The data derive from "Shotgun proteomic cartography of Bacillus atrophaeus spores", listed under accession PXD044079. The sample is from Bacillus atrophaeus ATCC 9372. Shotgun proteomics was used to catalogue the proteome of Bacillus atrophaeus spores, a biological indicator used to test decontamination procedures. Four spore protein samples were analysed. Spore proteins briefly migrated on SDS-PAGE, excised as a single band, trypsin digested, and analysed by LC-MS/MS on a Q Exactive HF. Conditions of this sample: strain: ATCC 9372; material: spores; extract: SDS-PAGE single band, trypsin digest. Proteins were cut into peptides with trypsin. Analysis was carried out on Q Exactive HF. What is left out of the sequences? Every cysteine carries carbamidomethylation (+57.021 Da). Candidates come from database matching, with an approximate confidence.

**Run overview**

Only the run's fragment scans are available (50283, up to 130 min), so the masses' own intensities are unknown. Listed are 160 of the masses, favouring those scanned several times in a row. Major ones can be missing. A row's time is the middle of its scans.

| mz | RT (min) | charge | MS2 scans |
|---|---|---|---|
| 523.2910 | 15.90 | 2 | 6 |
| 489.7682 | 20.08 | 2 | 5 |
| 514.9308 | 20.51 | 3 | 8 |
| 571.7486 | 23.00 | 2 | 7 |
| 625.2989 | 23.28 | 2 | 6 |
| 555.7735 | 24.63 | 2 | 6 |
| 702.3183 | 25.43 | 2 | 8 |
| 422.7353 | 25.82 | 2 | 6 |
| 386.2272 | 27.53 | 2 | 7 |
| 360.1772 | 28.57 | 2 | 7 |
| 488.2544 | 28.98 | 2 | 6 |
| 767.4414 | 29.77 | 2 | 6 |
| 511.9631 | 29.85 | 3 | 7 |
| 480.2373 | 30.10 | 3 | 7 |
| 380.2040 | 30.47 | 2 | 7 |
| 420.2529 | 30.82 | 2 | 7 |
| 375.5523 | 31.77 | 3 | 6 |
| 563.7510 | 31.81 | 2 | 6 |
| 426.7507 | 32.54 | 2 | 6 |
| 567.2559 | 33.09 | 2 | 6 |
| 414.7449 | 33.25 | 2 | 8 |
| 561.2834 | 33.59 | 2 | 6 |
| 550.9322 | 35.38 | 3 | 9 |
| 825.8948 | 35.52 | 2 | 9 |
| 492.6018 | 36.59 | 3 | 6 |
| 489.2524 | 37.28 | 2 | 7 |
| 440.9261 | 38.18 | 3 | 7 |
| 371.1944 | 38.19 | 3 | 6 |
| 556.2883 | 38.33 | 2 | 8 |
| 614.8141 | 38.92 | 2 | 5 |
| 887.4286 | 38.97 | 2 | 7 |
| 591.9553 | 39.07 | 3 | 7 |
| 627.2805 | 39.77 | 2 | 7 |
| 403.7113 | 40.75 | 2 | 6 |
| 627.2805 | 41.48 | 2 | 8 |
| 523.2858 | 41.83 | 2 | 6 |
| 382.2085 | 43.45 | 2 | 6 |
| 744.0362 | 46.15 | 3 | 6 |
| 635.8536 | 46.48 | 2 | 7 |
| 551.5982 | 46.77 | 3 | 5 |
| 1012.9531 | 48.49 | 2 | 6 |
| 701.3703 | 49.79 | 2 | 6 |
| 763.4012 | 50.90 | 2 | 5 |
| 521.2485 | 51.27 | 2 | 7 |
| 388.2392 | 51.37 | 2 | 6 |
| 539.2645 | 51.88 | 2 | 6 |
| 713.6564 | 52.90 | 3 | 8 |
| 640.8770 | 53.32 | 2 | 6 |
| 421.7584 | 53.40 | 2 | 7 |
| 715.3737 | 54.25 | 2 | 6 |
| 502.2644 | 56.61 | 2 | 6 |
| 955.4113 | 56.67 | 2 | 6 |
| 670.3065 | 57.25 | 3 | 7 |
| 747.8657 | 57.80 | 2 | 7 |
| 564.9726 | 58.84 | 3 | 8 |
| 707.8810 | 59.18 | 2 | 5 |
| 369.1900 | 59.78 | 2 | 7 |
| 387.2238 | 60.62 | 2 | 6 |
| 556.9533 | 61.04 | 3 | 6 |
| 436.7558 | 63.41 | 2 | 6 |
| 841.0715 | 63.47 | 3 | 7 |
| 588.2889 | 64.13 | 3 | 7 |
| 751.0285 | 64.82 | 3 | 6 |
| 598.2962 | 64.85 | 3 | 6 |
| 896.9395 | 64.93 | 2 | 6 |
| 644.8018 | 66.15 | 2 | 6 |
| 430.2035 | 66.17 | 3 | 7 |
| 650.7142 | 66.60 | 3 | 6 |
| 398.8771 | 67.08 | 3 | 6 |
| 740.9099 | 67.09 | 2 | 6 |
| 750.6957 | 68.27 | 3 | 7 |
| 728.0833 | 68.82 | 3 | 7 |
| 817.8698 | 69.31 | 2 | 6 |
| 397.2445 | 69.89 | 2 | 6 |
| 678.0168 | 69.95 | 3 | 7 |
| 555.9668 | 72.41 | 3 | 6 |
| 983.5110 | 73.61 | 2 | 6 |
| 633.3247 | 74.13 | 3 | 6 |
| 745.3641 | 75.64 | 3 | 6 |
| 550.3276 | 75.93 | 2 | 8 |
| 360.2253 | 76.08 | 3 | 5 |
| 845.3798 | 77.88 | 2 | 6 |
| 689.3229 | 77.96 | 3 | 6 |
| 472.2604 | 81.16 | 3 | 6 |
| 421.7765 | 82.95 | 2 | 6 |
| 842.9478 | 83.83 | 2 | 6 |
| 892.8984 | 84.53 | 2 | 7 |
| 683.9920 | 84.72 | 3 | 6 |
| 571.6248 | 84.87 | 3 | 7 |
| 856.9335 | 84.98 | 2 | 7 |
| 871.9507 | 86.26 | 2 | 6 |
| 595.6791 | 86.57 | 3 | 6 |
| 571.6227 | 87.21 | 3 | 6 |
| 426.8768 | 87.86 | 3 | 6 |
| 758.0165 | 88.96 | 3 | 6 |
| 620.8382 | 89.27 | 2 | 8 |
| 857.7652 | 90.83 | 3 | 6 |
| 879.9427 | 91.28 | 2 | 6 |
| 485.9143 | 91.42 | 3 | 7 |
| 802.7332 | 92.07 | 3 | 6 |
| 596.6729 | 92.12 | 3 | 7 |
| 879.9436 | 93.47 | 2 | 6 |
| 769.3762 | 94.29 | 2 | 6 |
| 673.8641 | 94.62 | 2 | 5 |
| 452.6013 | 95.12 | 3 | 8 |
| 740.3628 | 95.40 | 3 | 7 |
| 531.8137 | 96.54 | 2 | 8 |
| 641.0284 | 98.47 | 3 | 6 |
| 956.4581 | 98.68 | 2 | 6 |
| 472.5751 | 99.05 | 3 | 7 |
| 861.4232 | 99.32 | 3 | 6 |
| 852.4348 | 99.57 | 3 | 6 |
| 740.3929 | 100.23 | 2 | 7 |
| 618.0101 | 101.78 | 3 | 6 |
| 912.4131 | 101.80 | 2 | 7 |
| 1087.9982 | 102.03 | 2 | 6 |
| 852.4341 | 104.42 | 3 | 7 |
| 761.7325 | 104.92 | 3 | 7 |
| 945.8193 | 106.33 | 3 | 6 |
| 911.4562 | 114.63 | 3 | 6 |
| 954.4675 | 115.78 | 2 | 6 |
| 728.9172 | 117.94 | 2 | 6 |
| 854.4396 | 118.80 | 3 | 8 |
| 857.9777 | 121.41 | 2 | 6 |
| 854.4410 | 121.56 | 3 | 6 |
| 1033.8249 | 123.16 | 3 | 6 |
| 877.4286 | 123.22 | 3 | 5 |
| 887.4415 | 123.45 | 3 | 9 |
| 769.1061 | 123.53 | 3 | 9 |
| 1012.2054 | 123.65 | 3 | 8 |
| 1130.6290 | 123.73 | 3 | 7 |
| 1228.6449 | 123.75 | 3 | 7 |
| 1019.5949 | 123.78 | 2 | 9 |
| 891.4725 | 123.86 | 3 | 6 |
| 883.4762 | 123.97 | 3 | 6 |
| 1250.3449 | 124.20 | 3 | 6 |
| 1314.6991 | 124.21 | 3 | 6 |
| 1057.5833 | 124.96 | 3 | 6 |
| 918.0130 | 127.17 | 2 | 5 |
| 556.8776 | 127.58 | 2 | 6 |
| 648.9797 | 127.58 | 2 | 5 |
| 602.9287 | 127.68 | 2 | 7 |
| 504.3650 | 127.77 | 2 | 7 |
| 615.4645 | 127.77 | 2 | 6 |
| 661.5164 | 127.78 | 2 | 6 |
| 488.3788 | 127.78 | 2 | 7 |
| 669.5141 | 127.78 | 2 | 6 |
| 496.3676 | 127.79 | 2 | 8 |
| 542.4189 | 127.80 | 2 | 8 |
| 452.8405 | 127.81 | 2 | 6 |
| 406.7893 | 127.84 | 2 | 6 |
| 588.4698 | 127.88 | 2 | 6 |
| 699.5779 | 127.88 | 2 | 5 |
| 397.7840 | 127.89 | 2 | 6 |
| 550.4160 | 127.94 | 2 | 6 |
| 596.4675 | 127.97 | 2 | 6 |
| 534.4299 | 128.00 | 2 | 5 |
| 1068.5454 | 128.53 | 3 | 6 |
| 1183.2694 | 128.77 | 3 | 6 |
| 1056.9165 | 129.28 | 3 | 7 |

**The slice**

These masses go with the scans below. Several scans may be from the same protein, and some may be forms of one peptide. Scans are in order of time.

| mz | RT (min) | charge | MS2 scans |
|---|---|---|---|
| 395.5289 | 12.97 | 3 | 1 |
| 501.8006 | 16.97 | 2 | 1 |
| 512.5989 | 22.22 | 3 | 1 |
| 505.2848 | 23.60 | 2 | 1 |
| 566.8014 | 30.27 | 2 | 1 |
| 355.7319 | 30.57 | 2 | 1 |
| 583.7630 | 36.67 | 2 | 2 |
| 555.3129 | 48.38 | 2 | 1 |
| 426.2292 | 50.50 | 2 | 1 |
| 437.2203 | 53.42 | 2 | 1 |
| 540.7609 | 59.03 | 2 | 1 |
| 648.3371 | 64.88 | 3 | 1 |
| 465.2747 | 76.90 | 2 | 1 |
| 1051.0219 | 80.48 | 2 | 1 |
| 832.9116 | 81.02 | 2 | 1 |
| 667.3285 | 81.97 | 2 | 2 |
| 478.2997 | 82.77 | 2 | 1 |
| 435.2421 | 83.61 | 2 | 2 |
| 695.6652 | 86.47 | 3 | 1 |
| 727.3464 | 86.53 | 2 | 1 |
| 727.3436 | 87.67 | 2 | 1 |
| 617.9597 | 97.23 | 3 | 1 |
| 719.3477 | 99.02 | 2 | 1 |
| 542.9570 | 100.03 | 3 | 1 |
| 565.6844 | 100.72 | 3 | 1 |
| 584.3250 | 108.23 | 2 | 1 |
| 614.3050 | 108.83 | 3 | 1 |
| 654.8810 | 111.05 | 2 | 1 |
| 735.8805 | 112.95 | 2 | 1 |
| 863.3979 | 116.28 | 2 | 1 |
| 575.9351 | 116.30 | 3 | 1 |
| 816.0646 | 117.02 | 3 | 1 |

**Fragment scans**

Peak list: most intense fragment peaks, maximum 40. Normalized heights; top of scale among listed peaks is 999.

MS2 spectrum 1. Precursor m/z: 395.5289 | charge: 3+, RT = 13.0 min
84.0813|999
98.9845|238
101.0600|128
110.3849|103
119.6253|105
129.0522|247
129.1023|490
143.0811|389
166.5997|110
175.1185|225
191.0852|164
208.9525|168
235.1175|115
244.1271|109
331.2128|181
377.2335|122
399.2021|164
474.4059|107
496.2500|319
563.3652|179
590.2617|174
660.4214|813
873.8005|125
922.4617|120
ID: SMDKQVPHDK
Certainty: 90%
Fragment ions: 84.0813 (imm. K-NH3), 129.1023 (y1-H2O), 191.0852 (a2), 244.1271 (y2-H2O), 399.2021 (y3), 496.2500 (y4), 590.2617 (b5)

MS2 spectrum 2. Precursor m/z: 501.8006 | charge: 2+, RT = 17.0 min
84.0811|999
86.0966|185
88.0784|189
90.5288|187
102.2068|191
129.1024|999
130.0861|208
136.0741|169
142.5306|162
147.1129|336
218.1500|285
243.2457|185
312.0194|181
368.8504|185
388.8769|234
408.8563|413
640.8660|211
ID: KLNSQTLAK
Certainty: 75%
Fragment ions: 84.0811 (imm. K-NH3), 86.0966 (imm. L/I), 129.1024 (y1-H2O), 130.0861 (y1-NH3), 147.1129 (y1), 218.1500 (y2)

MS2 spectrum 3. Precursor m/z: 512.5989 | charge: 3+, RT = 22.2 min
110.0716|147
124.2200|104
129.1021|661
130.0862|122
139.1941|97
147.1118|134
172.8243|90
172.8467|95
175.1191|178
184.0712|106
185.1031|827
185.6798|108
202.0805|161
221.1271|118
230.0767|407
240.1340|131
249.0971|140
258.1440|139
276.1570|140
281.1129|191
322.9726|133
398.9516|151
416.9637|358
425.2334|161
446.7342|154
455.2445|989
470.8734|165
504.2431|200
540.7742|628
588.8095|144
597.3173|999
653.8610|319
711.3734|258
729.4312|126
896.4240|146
ID: NDILYRDNQKEK
Certainty: 99%
Fragment ions: 129.1021 (y1-H2O), 130.0862 (y1-NH3), 147.1118 (y1), 202.0805 (a2), 230.0767 (b2), 258.1440 (y2-H2O), 276.1570 (y2), 540.7742 (y8 2+), 588.8095 (y9-NH3 2+), 597.3173 (y9 2+), 653.8610 (y10 2+), 711.3734 (y11 2+)

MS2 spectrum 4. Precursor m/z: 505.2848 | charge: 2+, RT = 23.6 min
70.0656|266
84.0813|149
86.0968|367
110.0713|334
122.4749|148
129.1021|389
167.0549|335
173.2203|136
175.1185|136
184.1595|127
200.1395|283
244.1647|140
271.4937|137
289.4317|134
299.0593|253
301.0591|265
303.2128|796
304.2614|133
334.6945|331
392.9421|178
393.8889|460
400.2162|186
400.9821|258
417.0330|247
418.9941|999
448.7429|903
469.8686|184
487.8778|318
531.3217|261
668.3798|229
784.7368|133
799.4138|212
ID: IPMHIDKR
Certainty: 99%
Fragment ions: 70.0656 (imm. P), 84.0813 (imm. K-NH3), 86.0968 (imm. L/I), 110.0713 (imm. H), 175.1185 (y1), 303.2128 (y2), 334.6945 (y5 2+), 400.2162 (y6 2+), 448.7429 (y7 2+), 531.3217 (y4), 668.3798 (y5), 799.4138 (y6)

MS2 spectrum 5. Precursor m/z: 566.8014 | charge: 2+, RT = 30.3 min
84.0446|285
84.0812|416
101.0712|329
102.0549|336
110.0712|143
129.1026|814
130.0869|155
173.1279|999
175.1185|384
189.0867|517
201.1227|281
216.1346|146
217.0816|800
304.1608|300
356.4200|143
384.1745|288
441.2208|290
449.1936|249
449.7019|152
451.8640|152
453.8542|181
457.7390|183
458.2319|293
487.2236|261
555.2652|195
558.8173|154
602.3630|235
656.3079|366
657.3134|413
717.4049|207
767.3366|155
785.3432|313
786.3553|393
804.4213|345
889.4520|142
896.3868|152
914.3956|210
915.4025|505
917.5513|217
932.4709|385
ID: SIQSDIGKER
Certainty: 99%
Fragment ions: 84.0446 (imm. E-H2O), 84.0812 (imm. K-NH3), 101.0712 (imm. Q), 102.0549 (imm. E), 173.1279 (a2), 175.1185 (y1), 201.1227 (b2), 304.1608 (y2), 457.7390 (y8-H2O 2+), 458.2319 (y8-NH3 2+), 602.3630 (y5), 804.4213 (y7), 932.4709 (y8)

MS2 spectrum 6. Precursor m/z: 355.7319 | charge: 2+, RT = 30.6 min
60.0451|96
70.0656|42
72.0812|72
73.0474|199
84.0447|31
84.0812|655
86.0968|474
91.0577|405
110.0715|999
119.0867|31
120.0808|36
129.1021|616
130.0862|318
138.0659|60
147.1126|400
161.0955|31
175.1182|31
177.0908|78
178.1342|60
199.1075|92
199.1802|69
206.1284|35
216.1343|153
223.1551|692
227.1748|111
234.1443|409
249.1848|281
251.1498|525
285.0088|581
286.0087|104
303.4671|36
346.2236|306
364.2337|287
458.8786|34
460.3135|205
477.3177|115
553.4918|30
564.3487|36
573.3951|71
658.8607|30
ID: no reliable match

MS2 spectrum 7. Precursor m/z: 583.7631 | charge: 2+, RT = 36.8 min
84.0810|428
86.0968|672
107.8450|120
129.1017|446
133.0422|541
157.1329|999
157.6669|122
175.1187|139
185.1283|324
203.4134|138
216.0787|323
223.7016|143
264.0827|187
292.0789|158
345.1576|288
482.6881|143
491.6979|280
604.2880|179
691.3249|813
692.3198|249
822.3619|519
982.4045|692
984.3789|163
ID: AICMSGEEAAK
Certainty: 90%
Fragment ions: 84.0810 (imm. K-NH3), 86.0968 (imm. L/I), 129.1017 (y1-H2O), 133.0422 (imm. C(cam)), 157.1329 (a2), 185.1283 (b2), 264.0827 (internal CM-CO), 292.0789 (internal CM), 345.1576 (b3), 482.6881 (y9-H2O 2+), 491.6979 (y9 2+), 604.2880 (y6), 691.3249 (y7), 822.3619 (y8), 982.4045 (y9)

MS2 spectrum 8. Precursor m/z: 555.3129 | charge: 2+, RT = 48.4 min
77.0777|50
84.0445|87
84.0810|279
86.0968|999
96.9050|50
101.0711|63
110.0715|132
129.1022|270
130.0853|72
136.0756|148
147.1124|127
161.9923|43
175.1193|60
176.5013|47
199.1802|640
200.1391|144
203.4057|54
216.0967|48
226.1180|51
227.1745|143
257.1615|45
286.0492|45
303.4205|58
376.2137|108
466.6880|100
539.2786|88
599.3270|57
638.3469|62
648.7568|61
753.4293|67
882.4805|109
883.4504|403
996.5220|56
ID: LISGTVYTQK
Certainty: 99%
Fragment ions: 84.0445 (imm. Q-NH3), 84.0810 (imm. K-NH3), 86.0968 (imm. L/I), 101.0711 (imm. Q), 129.1022 (y1-H2O), 130.0853 (y1-NH3), 136.0756 (imm. Y), 147.1124 (y1), 199.1802 (a2), 227.1745 (b2), 257.1615 (y2-H2O), 376.2137 (y3), 539.2786 (y4), 638.3469 (y5), 883.4504 (y8), 996.5220 (y9)

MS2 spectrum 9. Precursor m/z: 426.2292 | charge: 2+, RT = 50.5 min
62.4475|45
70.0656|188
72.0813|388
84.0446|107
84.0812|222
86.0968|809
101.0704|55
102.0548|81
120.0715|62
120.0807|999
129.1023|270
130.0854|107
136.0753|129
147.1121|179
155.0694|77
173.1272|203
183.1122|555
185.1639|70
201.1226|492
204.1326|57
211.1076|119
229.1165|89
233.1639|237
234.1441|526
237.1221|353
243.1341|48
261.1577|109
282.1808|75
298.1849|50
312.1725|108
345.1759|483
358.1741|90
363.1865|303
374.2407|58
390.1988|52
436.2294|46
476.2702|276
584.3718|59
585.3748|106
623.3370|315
ID: EVFLESK
Certainty: 99%
Fragment ions: 72.0813 (imm. V), 84.0446 (imm. E-H2O), 84.0812 (imm. K-NH3), 86.0968 (imm. L/I), 102.0548 (a1), 120.0807 (imm. F), 129.1023 (y1-H2O), 130.0854 (y1-NH3), 147.1121 (y1), 201.1226 (a2), 211.1076 (b2-H2O), 229.1165 (b2), 233.1639 (internal FL-CO), 234.1441 (y2), 243.1341 (internal LE), 261.1577 (internal FL), 312.1725 (y5 2+), 345.1759 (y3-H2O), 358.1741 (b3-H2O), 363.1865 (y3), 390.1988 (internal FLE), 476.2702 (y4), 623.3370 (y5)

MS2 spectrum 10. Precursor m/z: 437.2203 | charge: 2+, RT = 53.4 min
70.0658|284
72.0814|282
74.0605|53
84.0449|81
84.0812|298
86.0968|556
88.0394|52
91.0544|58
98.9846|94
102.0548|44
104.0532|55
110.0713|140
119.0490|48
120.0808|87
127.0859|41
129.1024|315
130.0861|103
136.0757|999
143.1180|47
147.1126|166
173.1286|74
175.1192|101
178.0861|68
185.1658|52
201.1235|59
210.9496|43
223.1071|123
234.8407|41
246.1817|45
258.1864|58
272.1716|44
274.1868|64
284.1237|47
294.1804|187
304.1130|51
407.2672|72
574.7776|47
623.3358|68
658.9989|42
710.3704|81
ID: YSSEIFK
Certainty: 99%
Fragment ions: 84.0449 (imm. E-H2O), 84.0812 (imm. K-NH3), 86.0968 (imm. L/I), 102.0548 (imm. E), 120.0808 (imm. F), 129.1024 (y1-H2O), 130.0861 (y1-NH3), 136.0757 (imm. Y), 147.1126 (y1), 223.1071 (a2), 294.1804 (y2), 304.1130 (internal SSE), 407.2672 (y3), 623.3358 (y5), 710.3704 (y6)

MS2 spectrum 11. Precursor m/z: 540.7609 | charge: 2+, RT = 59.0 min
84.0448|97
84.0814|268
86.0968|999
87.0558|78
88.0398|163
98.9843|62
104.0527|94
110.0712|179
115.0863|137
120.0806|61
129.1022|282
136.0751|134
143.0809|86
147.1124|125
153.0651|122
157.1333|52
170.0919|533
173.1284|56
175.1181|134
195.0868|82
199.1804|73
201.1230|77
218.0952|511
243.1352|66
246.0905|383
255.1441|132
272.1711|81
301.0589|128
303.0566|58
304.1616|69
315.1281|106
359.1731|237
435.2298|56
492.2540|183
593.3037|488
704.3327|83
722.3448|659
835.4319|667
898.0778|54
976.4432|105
ID: NMLETGYPR
Certainty: 99%
Fragment ions: 84.0448 (imm. E-H2O), 86.0968 (imm. L/I), 87.0558 (a1), 104.0527 (imm. M), 136.0751 (imm. Y), 175.1181 (y1), 218.0952 (a2), 243.1352 (internal LE), 246.0905 (b2), 255.1441 (y2-NH3), 272.1711 (y2), 359.1731 (b3), 435.2298 (y3), 492.2540 (y4), 593.3037 (y5), 704.3327 (y6-H2O), 722.3448 (y6), 835.4319 (y7)

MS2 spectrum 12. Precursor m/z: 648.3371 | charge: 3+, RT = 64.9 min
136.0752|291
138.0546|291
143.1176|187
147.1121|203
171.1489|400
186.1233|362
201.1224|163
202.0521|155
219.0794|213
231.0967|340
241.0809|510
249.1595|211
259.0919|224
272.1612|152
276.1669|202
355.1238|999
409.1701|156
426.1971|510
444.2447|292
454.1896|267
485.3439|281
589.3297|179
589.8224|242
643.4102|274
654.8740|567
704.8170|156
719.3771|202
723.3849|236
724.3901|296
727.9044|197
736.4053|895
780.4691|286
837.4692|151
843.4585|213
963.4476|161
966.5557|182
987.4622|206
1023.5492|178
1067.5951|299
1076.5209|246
ID: EENVYLQTWHGTPLKK
Certainty: 99%
Fragment ions: 136.0752 (imm. Y), 147.1121 (y1), 231.0967 (a2), 241.0809 (b2-H2O), 259.0919 (b2), 355.1238 (b3-H2O), 454.1896 (b4-H2O), 485.3439 (y4), 589.3297 (y10-H2O 2+), 589.8224 (y10-NH3 2+), 643.4102 (y6), 654.8740 (y11 2+), 736.4053 (y12 2+), 780.4691 (y7), 966.5557 (y8), 1067.5951 (y9)

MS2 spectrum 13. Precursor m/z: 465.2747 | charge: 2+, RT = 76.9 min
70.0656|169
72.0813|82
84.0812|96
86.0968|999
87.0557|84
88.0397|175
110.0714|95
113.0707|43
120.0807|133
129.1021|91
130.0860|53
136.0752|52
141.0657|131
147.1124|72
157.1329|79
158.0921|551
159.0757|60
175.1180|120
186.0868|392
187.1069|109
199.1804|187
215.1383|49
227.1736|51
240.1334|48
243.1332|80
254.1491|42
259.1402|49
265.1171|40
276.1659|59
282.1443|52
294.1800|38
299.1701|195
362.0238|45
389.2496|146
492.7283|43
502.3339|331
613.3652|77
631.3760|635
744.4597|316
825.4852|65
ID: NAIELLTR
Certainty: 99%
Fragment ions: 86.0968 (imm. L/I), 87.0557 (a1), 158.0921 (a2), 175.1180 (y1), 186.0868 (b2), 199.1804 (internal LL-CO), 215.1383 (internal LT), 227.1736 (internal LL), 243.1332 (internal IE), 259.1402 (y2-NH3), 276.1659 (y2), 282.1443 (b3-NH3), 299.1701 (b3), 389.2496 (y3), 502.3339 (y4), 613.3652 (y5-H2O), 631.3760 (y5), 744.4597 (y6)

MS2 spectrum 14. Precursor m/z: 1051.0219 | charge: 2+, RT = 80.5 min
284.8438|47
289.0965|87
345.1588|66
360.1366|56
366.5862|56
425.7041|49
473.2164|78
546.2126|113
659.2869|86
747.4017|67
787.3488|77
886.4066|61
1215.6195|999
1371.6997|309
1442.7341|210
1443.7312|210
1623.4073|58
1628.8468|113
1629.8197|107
ID: IACQWAGVPLEESEVKER
Certainty: 90%
Fragment ions: 289.0965 (internal CQ), 345.1588 (b3), 473.2164 (b4), 546.2126 (internal ACQW), 659.2869 (b5), 747.4017 (y6), 787.3488 (b7), 886.4066 (b8), 1215.6195 (y10), 1371.6997 (y12), 1442.7341 (y13), 1443.7312 (y13 isotope), 1628.8468 (y14)

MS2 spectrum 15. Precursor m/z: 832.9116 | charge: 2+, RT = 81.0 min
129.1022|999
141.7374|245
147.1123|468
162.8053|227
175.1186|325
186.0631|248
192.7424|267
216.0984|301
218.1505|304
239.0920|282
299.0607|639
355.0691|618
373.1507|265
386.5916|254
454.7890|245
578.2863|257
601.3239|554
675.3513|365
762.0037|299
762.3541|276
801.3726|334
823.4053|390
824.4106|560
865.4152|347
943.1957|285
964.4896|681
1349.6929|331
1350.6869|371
ID: WEGAEKVELFEEAK
Certainty: 90%
Fragment ions: 129.1022 (y1-H2O), 147.1123 (y1), 218.1505 (y2), 373.1507 (b3), 675.3513 (y12 2+), 964.4896 (y8), 1349.6929 (y12), 1350.6869 (y12 isotope)

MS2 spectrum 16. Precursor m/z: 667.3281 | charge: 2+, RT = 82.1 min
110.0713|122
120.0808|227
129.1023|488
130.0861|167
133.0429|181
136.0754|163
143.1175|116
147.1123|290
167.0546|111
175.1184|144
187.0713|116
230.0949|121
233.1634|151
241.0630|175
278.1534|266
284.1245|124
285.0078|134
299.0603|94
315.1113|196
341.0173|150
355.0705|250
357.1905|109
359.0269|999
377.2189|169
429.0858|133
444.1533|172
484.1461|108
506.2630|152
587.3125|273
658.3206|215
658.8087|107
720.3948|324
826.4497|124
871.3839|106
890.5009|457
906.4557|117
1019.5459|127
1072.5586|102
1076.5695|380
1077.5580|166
ID: CPGEGITIEVMK
Certainty: 99%
Fragment ions: 129.1023 (y1-H2O), 130.0861 (y1-NH3), 133.0429 (a1), 147.1123 (y1), 187.0713 (internal GE), 230.0949 (a2), 278.1534 (y2), 284.1245 (internal PGE), 315.1113 (b3), 377.2189 (y3), 444.1533 (b4), 506.2630 (y4), 587.3125 (y11 2+), 658.3206 (prec-H2O 2+), 658.8087 (prec-NH3 2+), 720.3948 (y6), 890.5009 (y8), 1019.5459 (y9), 1076.5695 (y10)

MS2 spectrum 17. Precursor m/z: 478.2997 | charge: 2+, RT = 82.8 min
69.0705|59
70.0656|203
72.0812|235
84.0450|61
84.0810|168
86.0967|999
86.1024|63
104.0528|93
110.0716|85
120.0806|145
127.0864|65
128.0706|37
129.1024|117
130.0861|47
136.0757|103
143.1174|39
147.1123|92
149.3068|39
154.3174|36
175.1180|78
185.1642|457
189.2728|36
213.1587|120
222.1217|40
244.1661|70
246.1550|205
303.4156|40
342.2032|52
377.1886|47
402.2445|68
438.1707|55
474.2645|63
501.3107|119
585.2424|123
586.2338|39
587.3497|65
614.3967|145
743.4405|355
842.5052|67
ID: IVELVNLR
Certainty: 99%
Fragment ions: 72.0812 (imm. V), 84.0450 (imm. E-H2O), 86.0967 (imm. L/I), 175.1180 (y1), 185.1642 (a2), 213.1587 (b2), 342.2032 (b3), 402.2445 (y3), 501.3107 (y4), 614.3967 (y5), 743.4405 (y6), 842.5052 (y7)
Likely co-fragmented peptide: HGENFM(+15.99)ILLDAR, 3+, precursor 477.91. Ions: 246.1550 (y2), 438.1707 (b4), 474.2645 (y4), 585.2424 (b5), 587.3497 (y5)

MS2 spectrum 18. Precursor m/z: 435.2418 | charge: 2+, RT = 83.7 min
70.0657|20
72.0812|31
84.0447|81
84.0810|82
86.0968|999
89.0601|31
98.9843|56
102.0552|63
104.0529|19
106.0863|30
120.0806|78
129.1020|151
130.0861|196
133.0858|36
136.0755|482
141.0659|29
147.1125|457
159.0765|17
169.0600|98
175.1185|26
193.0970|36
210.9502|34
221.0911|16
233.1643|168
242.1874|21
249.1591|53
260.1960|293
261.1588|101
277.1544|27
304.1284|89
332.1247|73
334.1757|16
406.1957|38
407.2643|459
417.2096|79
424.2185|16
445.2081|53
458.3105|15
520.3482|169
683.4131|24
ID: EGYLFIK
Certainty: 99%
Fragment ions: 84.0447 (imm. E-H2O), 84.0810 (imm. K-NH3), 86.0968 (imm. L/I), 102.0552 (a1), 120.0806 (imm. F), 129.1020 (y1-H2O), 130.0861 (y1-NH3), 136.0755 (imm. Y), 147.1125 (y1), 159.0765 (a2), 169.0600 (b2-H2O), 193.0970 (internal GY-CO), 221.0911 (internal GY), 233.1643 (internal LF-CO), 242.1874 (y2-H2O), 249.1591 (internal YL-CO), 260.1960 (y2), 261.1588 (internal LF), 277.1544 (internal YL), 332.1247 (b3-H2O), 334.1757 (internal GYL), 407.2643 (y3), 445.2081 (b4-H2O), 520.3482 (y4), 683.4131 (y5)

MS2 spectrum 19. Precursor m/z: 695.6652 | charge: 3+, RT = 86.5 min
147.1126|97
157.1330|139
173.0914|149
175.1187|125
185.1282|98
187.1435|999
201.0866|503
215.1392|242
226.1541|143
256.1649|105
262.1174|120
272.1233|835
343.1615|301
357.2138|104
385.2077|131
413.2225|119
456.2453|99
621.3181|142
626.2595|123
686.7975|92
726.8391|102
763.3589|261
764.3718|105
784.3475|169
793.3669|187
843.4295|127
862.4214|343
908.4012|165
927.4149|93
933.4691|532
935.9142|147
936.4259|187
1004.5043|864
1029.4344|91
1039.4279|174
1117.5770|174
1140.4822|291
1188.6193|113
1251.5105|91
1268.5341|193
ID: TLFGVDAIQTMDGDAHTHR
Certainty: 99%
Fragment ions: 175.1187 (y1), 187.1435 (a2), 215.1392 (b2), 343.1615 (internal GVDA), 413.2225 (y3), 621.3181 (y5), 626.2595 (y11-NH3 2+), 726.8391 (y13 2+), 784.3475 (y14 2+), 793.3669 (y7), 908.4012 (y8), 927.4149 (y17-NH3 2+), 935.9142 (y17 2+), 1039.4279 (y9), 1140.4822 (y10), 1251.5105 (y11-NH3), 1268.5341 (y11)
Likely co-fragmented peptide: AEAIAAVCDEVLK, 2+, precursor 694.86. Ions: 147.1126 (y1), 201.0866 (b2), 272.1233 (b3), 385.2077 (b4), 456.2453 (b5), 763.3589 (y6), 933.4691 (y8), 1004.5043 (y9), 1188.6193 (y11)

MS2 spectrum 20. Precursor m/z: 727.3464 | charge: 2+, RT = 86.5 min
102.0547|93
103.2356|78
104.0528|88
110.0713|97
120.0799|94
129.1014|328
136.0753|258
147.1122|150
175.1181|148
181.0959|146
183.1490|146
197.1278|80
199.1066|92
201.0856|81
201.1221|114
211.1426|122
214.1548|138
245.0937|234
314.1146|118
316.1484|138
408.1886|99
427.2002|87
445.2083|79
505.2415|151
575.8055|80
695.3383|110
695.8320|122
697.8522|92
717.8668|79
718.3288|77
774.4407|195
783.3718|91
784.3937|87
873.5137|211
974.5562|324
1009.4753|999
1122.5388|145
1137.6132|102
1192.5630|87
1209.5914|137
ID: M(+15.99)PSLPESGFVMSR
Certainty: 90%
Fragment ions: 102.0547 (imm. E), 104.0528 (imm. M), 120.0799 (imm. F), 175.1181 (y1), 181.0959 (b2-CH4SO), 183.1490 (internal LP-CO), 201.1221 (internal SL), 211.1426 (internal LP), 245.0937 (b2), 314.1146 (b3-H2O), 427.2002 (b4-H2O), 445.2083 (b4), 505.2415 (y9 2+), 695.3383 (prec-CH4SO 2+), 718.3288 (prec-H2O 2+), 783.3718 (y7), 1009.4753 (y9), 1122.5388 (y10), 1192.5630 (y11-NH3), 1209.5914 (y11)

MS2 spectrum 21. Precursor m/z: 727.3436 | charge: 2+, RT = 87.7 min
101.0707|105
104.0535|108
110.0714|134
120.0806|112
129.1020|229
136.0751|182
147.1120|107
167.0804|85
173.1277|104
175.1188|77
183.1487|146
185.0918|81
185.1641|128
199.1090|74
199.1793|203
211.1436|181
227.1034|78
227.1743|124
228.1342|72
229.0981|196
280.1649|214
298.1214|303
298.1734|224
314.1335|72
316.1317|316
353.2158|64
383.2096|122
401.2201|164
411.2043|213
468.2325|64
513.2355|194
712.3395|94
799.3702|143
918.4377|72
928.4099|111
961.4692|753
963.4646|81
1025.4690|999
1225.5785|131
ID: MPSLPESGFVM(+15.99)SR
Certainty: 99%
Fragment ions: 104.0535 (imm. M), 120.0806 (imm. F), 167.0804 (internal PS-H2O), 175.1188 (y1), 183.1487 (internal LP-CO), 185.0918 (internal PS), 211.1436 (internal LP), 229.0981 (b2), 280.1649 (internal PSL-H2O), 298.1214 (b3-H2O), 298.1734 (internal PSL), 314.1335 (internal PES), 316.1317 (b3), 411.2043 (b4-H2O), 513.2355 (y9 2+), 712.3395 (y6), 799.3702 (b8), 928.4099 (y8), 961.4692 (y9-CH4SO), 1025.4690 (y9), 1225.5785 (y11)

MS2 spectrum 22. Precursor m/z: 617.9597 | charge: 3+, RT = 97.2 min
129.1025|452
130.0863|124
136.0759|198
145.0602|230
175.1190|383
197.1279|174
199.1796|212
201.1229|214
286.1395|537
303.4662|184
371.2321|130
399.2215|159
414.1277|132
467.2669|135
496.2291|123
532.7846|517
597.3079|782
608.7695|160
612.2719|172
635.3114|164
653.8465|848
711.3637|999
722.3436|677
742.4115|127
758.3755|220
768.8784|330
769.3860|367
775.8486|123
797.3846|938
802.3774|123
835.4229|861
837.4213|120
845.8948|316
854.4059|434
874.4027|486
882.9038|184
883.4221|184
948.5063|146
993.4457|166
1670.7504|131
ID: SGNGDDLEMFVQEVRR
Certainty: 99%
Fragment ions: 145.0602 (b2), 175.1190 (y1), 414.1277 (b5-NH3), 467.2669 (y7 2+), 532.7846 (y8 2+), 597.3079 (y9 2+), 653.8465 (y10 2+), 711.3637 (y11 2+), 768.8784 (y12 2+), 769.3860 (y12 2+ isotope), 797.3846 (y13 2+), 845.8948 (y14-NH3 2+), 854.4059 (y14 2+), 874.4027 (y15-NH3 2+), 882.9038 (y15 2+)

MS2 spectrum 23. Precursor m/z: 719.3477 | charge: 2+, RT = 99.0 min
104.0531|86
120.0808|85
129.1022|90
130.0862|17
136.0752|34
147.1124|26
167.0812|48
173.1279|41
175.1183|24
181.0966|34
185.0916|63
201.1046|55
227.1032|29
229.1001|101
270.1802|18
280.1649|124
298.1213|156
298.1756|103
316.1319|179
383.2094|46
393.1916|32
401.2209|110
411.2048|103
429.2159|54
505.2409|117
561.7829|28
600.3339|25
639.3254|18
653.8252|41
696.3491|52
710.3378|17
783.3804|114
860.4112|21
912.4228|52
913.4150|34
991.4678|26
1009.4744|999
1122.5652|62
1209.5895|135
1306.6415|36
Compared with scan 21, this peptide measures about 15.99 Da lighter. Shared peaks include that scan's b2, b3 and y1. Shifted by that mass, divided by the ion's charge: scan 21's y6 to 696.3491, y8 to 912.4228, y9 to 1009.4744, y9 2+ to 505.2409, y11 to 1209.5895.
ID: MPSLPESGFVMSR
Certainty: 99%
Fragment ions: 104.0531 (imm. M), 120.0808 (imm. F), 167.0812 (internal PS-H2O), 175.1183 (y1), 185.0916 (internal PS), 201.1046 (a2), 227.1032 (internal PE), 229.1001 (b2), 280.1649 (internal PSL-H2O), 298.1213 (b3-H2O), 298.1756 (internal PSL), 316.1319 (b3), 393.1916 (y3), 401.2209 (a4), 411.2048 (b4-H2O), 429.2159 (b4), 505.2409 (y9 2+), 561.7829 (y10 2+), 639.3254 (y5), 653.8252 (y12 2+), 696.3491 (y6), 710.3378 (prec-H2O 2+), 783.3804 (y7), 912.4228 (y8), 991.4678 (y9-H2O), 1009.4744 (y9), 1122.5652 (y10), 1209.5895 (y11), 1306.6415 (y12)

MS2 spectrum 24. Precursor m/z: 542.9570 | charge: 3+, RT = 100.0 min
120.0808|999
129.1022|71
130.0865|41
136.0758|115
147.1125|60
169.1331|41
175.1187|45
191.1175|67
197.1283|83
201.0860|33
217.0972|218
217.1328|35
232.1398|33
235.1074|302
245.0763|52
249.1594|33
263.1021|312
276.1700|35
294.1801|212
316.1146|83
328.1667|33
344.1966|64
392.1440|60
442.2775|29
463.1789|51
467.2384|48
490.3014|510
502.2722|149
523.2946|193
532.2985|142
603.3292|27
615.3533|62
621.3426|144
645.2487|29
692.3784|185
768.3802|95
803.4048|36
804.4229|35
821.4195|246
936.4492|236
ID: RFYPFGPFLGAQAR
Certainty: 90%
Fragment ions: 120.0808 (imm. F), 136.0758 (imm. Y), 175.1187 (y1), 467.2384 (b3), 502.2722 (y5), 615.3533 (y6), 768.3802 (b6)

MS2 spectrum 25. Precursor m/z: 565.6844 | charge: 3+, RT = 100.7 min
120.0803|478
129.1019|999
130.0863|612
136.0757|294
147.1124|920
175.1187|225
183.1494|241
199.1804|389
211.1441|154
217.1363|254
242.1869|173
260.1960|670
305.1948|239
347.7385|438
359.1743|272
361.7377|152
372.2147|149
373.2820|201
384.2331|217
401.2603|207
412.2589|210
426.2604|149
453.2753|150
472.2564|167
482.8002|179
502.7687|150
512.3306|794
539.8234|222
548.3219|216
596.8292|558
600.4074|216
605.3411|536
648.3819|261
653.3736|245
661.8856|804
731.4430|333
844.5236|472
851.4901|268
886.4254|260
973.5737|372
ID: RLNKPLELMNIILK
Certainty: 99%
Fragment ions: 129.1019 (y1-H2O), 130.0863 (y1-NH3), 147.1124 (y1), 183.1494 (internal PL-CO), 211.1441 (internal PL), 242.1869 (y2-H2O), 260.1960 (y2), 305.1948 (b5 2+), 359.1743 (internal LMN), 361.7377 (b6 2+), 373.2820 (y3), 384.2331 (b3), 426.2604 (b7 2+), 472.2564 (internal LMNI), 482.8002 (b8 2+), 512.3306 (b4), 548.3219 (b9 2+), 596.8292 (b10-NH3 2+), 600.4074 (y5), 605.3411 (b10 2+), 653.3736 (b11-NH3 2+), 661.8856 (b11 2+), 731.4430 (y6), 844.5236 (y7), 973.5737 (y8)

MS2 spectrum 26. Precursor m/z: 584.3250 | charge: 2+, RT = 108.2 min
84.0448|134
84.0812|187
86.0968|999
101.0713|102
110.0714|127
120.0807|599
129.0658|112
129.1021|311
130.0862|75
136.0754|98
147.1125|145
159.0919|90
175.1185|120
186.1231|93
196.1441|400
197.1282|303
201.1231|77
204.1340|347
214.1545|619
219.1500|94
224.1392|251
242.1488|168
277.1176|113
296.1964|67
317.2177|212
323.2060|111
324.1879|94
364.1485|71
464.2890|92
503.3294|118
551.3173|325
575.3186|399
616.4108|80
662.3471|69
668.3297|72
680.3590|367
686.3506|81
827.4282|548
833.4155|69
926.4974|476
ID: QIVFESFLGK
Certainty: 99%
Fragment ions: 84.0448 (imm. E-H2O), 84.0812 (imm. K-NH3), 86.0968 (imm. L/I), 101.0713 (a1), 120.0807 (imm. F), 129.1021 (y1-H2O), 130.0862 (y1-NH3), 147.1125 (y1), 186.1231 (y2-H2O), 204.1340 (y2), 214.1545 (a2), 224.1392 (b2-H2O), 242.1488 (b2), 277.1176 (internal FE), 317.2177 (y3), 323.2060 (b3-H2O), 324.1879 (b3-NH3), 364.1485 (internal FES), 464.2890 (y4), 551.3173 (y5), 575.3186 (prec-H2O 2+), 662.3471 (y6-H2O), 680.3590 (y6), 686.3506 (b6-H2O), 827.4282 (y7), 833.4155 (b7-H2O), 926.4974 (y8)

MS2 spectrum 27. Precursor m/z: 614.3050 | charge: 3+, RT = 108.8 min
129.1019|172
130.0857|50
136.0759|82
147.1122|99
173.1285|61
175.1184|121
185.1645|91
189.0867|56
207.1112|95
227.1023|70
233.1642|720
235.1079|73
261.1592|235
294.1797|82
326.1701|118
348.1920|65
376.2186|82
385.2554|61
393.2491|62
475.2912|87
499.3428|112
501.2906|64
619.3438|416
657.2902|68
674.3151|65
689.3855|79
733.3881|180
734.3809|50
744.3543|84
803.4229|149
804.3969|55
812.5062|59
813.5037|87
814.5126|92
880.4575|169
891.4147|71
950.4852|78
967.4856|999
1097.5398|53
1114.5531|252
ID: DTGKVDQFFNDVVSAAK
Certainty: 90%
Fragment ions: 129.1019 (y1-H2O), 130.0857 (y1-NH3), 147.1122 (y1), 189.0867 (a2), 376.2186 (y4), 475.2912 (y5), 689.3855 (y7), 744.3543 (b7), 803.4229 (y8), 804.3969 (y15-NH3 2+), 891.4147 (b8), 950.4852 (y9)

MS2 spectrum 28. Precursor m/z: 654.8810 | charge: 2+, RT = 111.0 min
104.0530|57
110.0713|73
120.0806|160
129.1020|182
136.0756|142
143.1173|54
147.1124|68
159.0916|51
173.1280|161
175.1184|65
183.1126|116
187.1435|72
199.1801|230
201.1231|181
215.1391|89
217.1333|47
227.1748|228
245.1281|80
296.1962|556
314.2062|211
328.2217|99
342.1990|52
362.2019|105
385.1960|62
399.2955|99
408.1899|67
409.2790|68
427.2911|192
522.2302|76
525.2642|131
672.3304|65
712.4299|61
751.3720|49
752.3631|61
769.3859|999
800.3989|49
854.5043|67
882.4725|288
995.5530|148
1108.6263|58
ID: VTIIIPFYNTK
Certainty: 99%
Fragment ions: 120.0806 (imm. F), 129.1020 (y1-H2O), 136.0756 (imm. Y), 147.1124 (y1), 173.1280 (a2), 183.1126 (b2-H2O), 187.1435 (internal TI-CO), 199.1801 (internal II-CO), 201.1231 (b2), 215.1391 (internal TI), 217.1333 (internal PF-CO), 227.1748 (internal II), 245.1281 (internal PF), 296.1962 (b3-H2O), 314.2062 (b3), 328.2217 (internal TII), 362.2019 (y3), 385.1960 (y6 2+), 399.2955 (a4), 408.1899 (internal PFY), 409.2790 (b4-H2O), 427.2911 (b4), 522.2302 (internal PFYN), 525.2642 (y4), 672.3304 (y5), 751.3720 (y6-H2O), 752.3631 (y6-NH3), 769.3859 (y6), 882.4725 (y7), 995.5530 (y8), 1108.6263 (y9)

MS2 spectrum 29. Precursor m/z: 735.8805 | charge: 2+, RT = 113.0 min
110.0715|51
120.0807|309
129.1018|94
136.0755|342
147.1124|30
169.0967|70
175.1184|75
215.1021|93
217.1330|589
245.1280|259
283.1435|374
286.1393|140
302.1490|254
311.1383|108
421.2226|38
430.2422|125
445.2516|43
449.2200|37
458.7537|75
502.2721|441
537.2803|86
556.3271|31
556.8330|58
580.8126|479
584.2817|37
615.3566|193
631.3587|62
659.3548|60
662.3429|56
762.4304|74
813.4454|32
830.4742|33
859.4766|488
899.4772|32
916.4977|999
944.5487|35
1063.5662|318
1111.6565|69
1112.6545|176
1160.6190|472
Against scan 24, this peptide measures about 156.10 Da lighter. The peaks in common include that scan's y1, y5 and y6. Moved by the same mass: that scan's b3 to 311.1383 (b2 here).
ID: FYPFGPFLGAQAR
Certainty: 99%
Fragment ions: 120.0807 (imm. F), 136.0755 (imm. Y), 175.1184 (y1), 217.1330 (internal PF-CO), 245.1280 (internal PF), 283.1435 (a2), 302.1490 (internal PFG), 311.1383 (b2), 430.2422 (y8 2+), 445.2516 (y4), 449.2200 (internal FGPF), 458.7537 (y9 2+), 502.2721 (y5), 580.8126 (y11 2+), 615.3566 (y6), 659.3548 (internal PFGPFL), 662.3429 (y12 2+), 762.4304 (y7), 859.4766 (y8), 899.4772 (y9-NH3), 916.4977 (y9), 1063.5662 (y10), 1160.6190 (y11)

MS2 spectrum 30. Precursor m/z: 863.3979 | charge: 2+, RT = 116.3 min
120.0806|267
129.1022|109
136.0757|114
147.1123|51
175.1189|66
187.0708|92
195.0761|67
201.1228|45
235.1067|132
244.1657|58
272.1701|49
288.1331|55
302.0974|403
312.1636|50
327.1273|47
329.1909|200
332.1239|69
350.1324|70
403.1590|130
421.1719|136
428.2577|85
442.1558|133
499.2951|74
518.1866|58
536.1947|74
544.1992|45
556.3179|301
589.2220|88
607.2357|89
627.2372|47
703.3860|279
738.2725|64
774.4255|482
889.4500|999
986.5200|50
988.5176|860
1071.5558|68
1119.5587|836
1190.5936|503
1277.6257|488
ID: ADDFSAMVDAFGAVGPR
Certainty: 99%
Fragment ions: 120.0806 (imm. F), 175.1189 (y1), 187.0708 (b2), 235.1067 (internal FS), 272.1701 (y2), 302.0974 (b3), 312.1636 (y3-NH3), 329.1909 (y3), 332.1239 (internal DFS-H2O), 350.1324 (internal DFS), 421.1719 (internal DFSA), 428.2577 (y4), 499.2951 (y5), 518.1866 (b5-H2O), 536.1947 (b5), 556.3179 (y6), 589.2220 (b6-H2O), 607.2357 (b6), 703.3860 (y7), 738.2725 (b7), 774.4255 (y8), 889.4500 (y9), 988.5176 (y10), 1119.5587 (y11), 1190.5936 (y12), 1277.6257 (y13)

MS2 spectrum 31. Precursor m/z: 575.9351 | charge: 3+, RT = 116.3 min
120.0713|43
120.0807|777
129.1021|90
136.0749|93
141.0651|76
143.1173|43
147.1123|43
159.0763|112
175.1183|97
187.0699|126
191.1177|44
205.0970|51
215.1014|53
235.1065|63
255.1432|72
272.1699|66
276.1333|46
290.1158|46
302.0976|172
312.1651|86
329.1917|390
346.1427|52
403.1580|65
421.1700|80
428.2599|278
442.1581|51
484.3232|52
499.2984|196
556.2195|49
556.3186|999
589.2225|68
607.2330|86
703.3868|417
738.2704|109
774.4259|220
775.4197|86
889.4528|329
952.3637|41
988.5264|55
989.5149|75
Same neutral mass as scan 30, at another charge and at about the same time. The peaks in common include that scan's y3, y4, y5, y6, y7, y8, y9 and y10.
ID: ADDFSAMVDAFGAVGPR
Certainty: 99%
Fragment ions: 120.0807 (imm. F), 159.0763 (a2), 175.1183 (y1), 187.0699 (b2), 205.0970 (internal FG), 215.1014 (internal VD), 235.1065 (internal FS), 255.1432 (y2-NH3), 272.1699 (y2), 276.1333 (internal AFG), 290.1158 (internal SAM), 302.0976 (b3), 312.1651 (y3-NH3), 329.1917 (y3), 346.1427 (internal MVD), 421.1700 (internal DFSA), 428.2599 (y4), 499.2984 (y5), 556.3186 (y6), 589.2225 (b6-H2O), 607.2330 (b6), 703.3868 (y7), 738.2704 (b7), 774.4259 (y8), 889.4528 (y9), 952.3637 (b9), 988.5264 (y10)

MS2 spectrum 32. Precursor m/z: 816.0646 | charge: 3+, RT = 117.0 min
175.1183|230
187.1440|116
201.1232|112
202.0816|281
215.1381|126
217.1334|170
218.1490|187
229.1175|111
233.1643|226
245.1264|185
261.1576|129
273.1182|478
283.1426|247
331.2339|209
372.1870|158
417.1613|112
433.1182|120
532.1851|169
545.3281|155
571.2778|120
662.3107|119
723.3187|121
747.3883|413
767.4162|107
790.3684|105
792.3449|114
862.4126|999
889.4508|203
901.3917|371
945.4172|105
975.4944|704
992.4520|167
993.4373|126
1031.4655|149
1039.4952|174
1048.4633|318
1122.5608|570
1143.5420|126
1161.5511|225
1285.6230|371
ID: NSAVQAGSGEFLYFLDSDDVIAK
Certainty: 99%
Fragment ions: 201.1232 (y2-NH3), 202.0816 (b2), 218.1490 (y2), 229.1175 (internal LD), 233.1643 (internal FL-CO), 245.1264 (a3), 261.1576 (internal FL), 273.1182 (b3), 331.2339 (y3), 372.1870 (b4), 417.1613 (internal SDDV), 433.1182 (internal DSDD), 545.3281 (y5), 571.2778 (b6), 747.3883 (y7), 862.4126 (y8), 901.3917 (b10), 975.4944 (y9), 1048.4633 (b11), 1122.5608 (y10), 1143.5420 (b12-H2O), 1161.5511 (b12), 1285.6230 (y11)

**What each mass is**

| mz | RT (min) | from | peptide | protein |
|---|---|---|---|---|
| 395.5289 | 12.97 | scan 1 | SMDKQVPHDK | Fatty acid beta-hydroxylating cytochrome P450 (A0ABN3ZH56) |
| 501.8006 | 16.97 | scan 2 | KLNSQTLAK (uncertain) | Teichoic acid biosynthesis protein F (A0ABN3ZDI9), if the peptide is right |
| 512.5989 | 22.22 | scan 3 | NDILYRDNQKEK | Teichoic acid biosynthesis protein F (A0ABN3ZDI9) |
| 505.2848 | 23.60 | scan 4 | IPMHIDKR | Teichoic acid biosynthesis protein F (A0ABN3ZDI9) |
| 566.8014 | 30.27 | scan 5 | SIQSDIGKER | DUF1934 domain-containing protein (A0ABN3ZDY2) |
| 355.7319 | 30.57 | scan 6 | unassigned | - |
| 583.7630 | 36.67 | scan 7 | AICMSGEEAAK | Fatty acid beta-hydroxylating cytochrome P450 (A0ABN3ZH56) |
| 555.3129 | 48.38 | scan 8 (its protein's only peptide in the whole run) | LISGTVYTQK | Acetyltransferase (A0ABM5M1F9) (rests on one peptide) |
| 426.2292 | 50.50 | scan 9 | EVFLESK | Teichoic acid biosynthesis protein F (A0ABN3ZDI9) |
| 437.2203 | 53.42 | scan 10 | YSSEIFK | Teichoic acid biosynthesis protein F (A0ABN3ZDI9) |
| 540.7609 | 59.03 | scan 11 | NMLETGYPR | Teichoic acid biosynthesis protein F (A0ABN3ZDI9) |
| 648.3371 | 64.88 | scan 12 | EENVYLQTWHGTPLKK | Teichoic acid biosynthesis protein F (A0ABN3ZDI9) |
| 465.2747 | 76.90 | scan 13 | NAIELLTR | Teichoic acid biosynthesis protein F (A0ABN3ZDI9) |
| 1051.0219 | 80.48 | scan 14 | IACQWAGVPLEESEVKER | Fatty acid beta-hydroxylating cytochrome P450 (A0ABN3ZH56) |
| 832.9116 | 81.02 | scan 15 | WEGAEKVELFEEAK | Fatty acid beta-hydroxylating cytochrome P450 (A0ABN3ZH56) |
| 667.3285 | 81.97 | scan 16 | CPGEGITIEVMK | Fatty acid beta-hydroxylating cytochrome P450 (A0ABN3ZH56) |
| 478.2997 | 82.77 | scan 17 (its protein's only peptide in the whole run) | IVELVNLR | Transcriptional regulator (DeoR family) protein (A0ABM5M0C3) (rests on one peptide) |
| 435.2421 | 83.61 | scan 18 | EGYLFIK | Fatty acid beta-hydroxylating cytochrome P450 (A0ABN3ZH56) |
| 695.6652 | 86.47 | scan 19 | TLFGVDAIQTMDGDAHTHR | Fatty acid beta-hydroxylating cytochrome P450 (A0ABN3ZH56) |
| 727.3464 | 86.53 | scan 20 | M(+15.99)PSLPESGFVMSR | Fatty acid beta-hydroxylating cytochrome P450 (A0ABN3ZH56) |
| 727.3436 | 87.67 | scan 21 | MPSLPESGFVM(+15.99)SR | Fatty acid beta-hydroxylating cytochrome P450 (A0ABN3ZH56) |
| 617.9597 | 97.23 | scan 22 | SGNGDDLEMFVQEVRR | Fatty acid beta-hydroxylating cytochrome P450 (A0ABN3ZH56) |
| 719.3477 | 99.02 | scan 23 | MPSLPESGFVMSR | Fatty acid beta-hydroxylating cytochrome P450 (A0ABN3ZH56) |
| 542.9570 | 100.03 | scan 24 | RFYPFGPFLGAQAR | Fatty acid beta-hydroxylating cytochrome P450 (A0ABN3ZH56) |
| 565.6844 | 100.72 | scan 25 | RLNKPLELMNIILK | Teichoic acid biosynthesis protein F (A0ABN3ZDI9) |
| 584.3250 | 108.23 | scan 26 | QIVFESFLGK | Teichoic acid biosynthesis protein F (A0ABN3ZDI9) |
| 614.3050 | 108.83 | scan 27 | DTGKVDQFFNDVVSAAK | Teichoic acid biosynthesis protein F (A0ABN3ZDI9) |
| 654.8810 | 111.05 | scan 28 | VTIIIPFYNTK | Teichoic acid biosynthesis protein F (A0ABN3ZDI9) |
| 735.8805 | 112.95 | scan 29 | FYPFGPFLGAQAR | Fatty acid beta-hydroxylating cytochrome P450 (A0ABN3ZH56) |
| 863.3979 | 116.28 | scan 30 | ADDFSAMVDAFGAVGPR | Fatty acid beta-hydroxylating cytochrome P450 (A0ABN3ZH56) |
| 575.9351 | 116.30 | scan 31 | ADDFSAMVDAFGAVGPR | Fatty acid beta-hydroxylating cytochrome P450 (A0ABN3ZH56) |
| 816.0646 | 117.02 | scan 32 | NSAVQAGSGEFLYFLDSDDVIAK | Teichoic acid biosynthesis protein F (A0ABN3ZDI9) |

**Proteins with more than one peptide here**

- Scans 1, 7, 14, 15, 16, 18, 19, 20, 21, 22, 23, 24, 29, 30 and 31: 12 peptides of Fatty acid beta-hydroxylating cytochrome P450 (BATR1942_19655, A0ABN3ZH56). These scans cover residues 2-11, 22-28, 48-58, 79-97, 128-141, 147-181, 272-300, 365-376 and 402-414 of its 418 residues.
- Scans 3, 4, 9, 10, 11, 12, 13, 25, 26, 27, 28 and 32: 12 peptides of Teichoic acid biosynthesis protein F (BATR1942_15750, A0ABN3ZDI9). These scans cover residues 24-34, 95-125, 139-152, 285-301, 371-380, 443-466, 501-507, 515-535 and 724-730 of its 730 residues. Scan 2 may belong here too.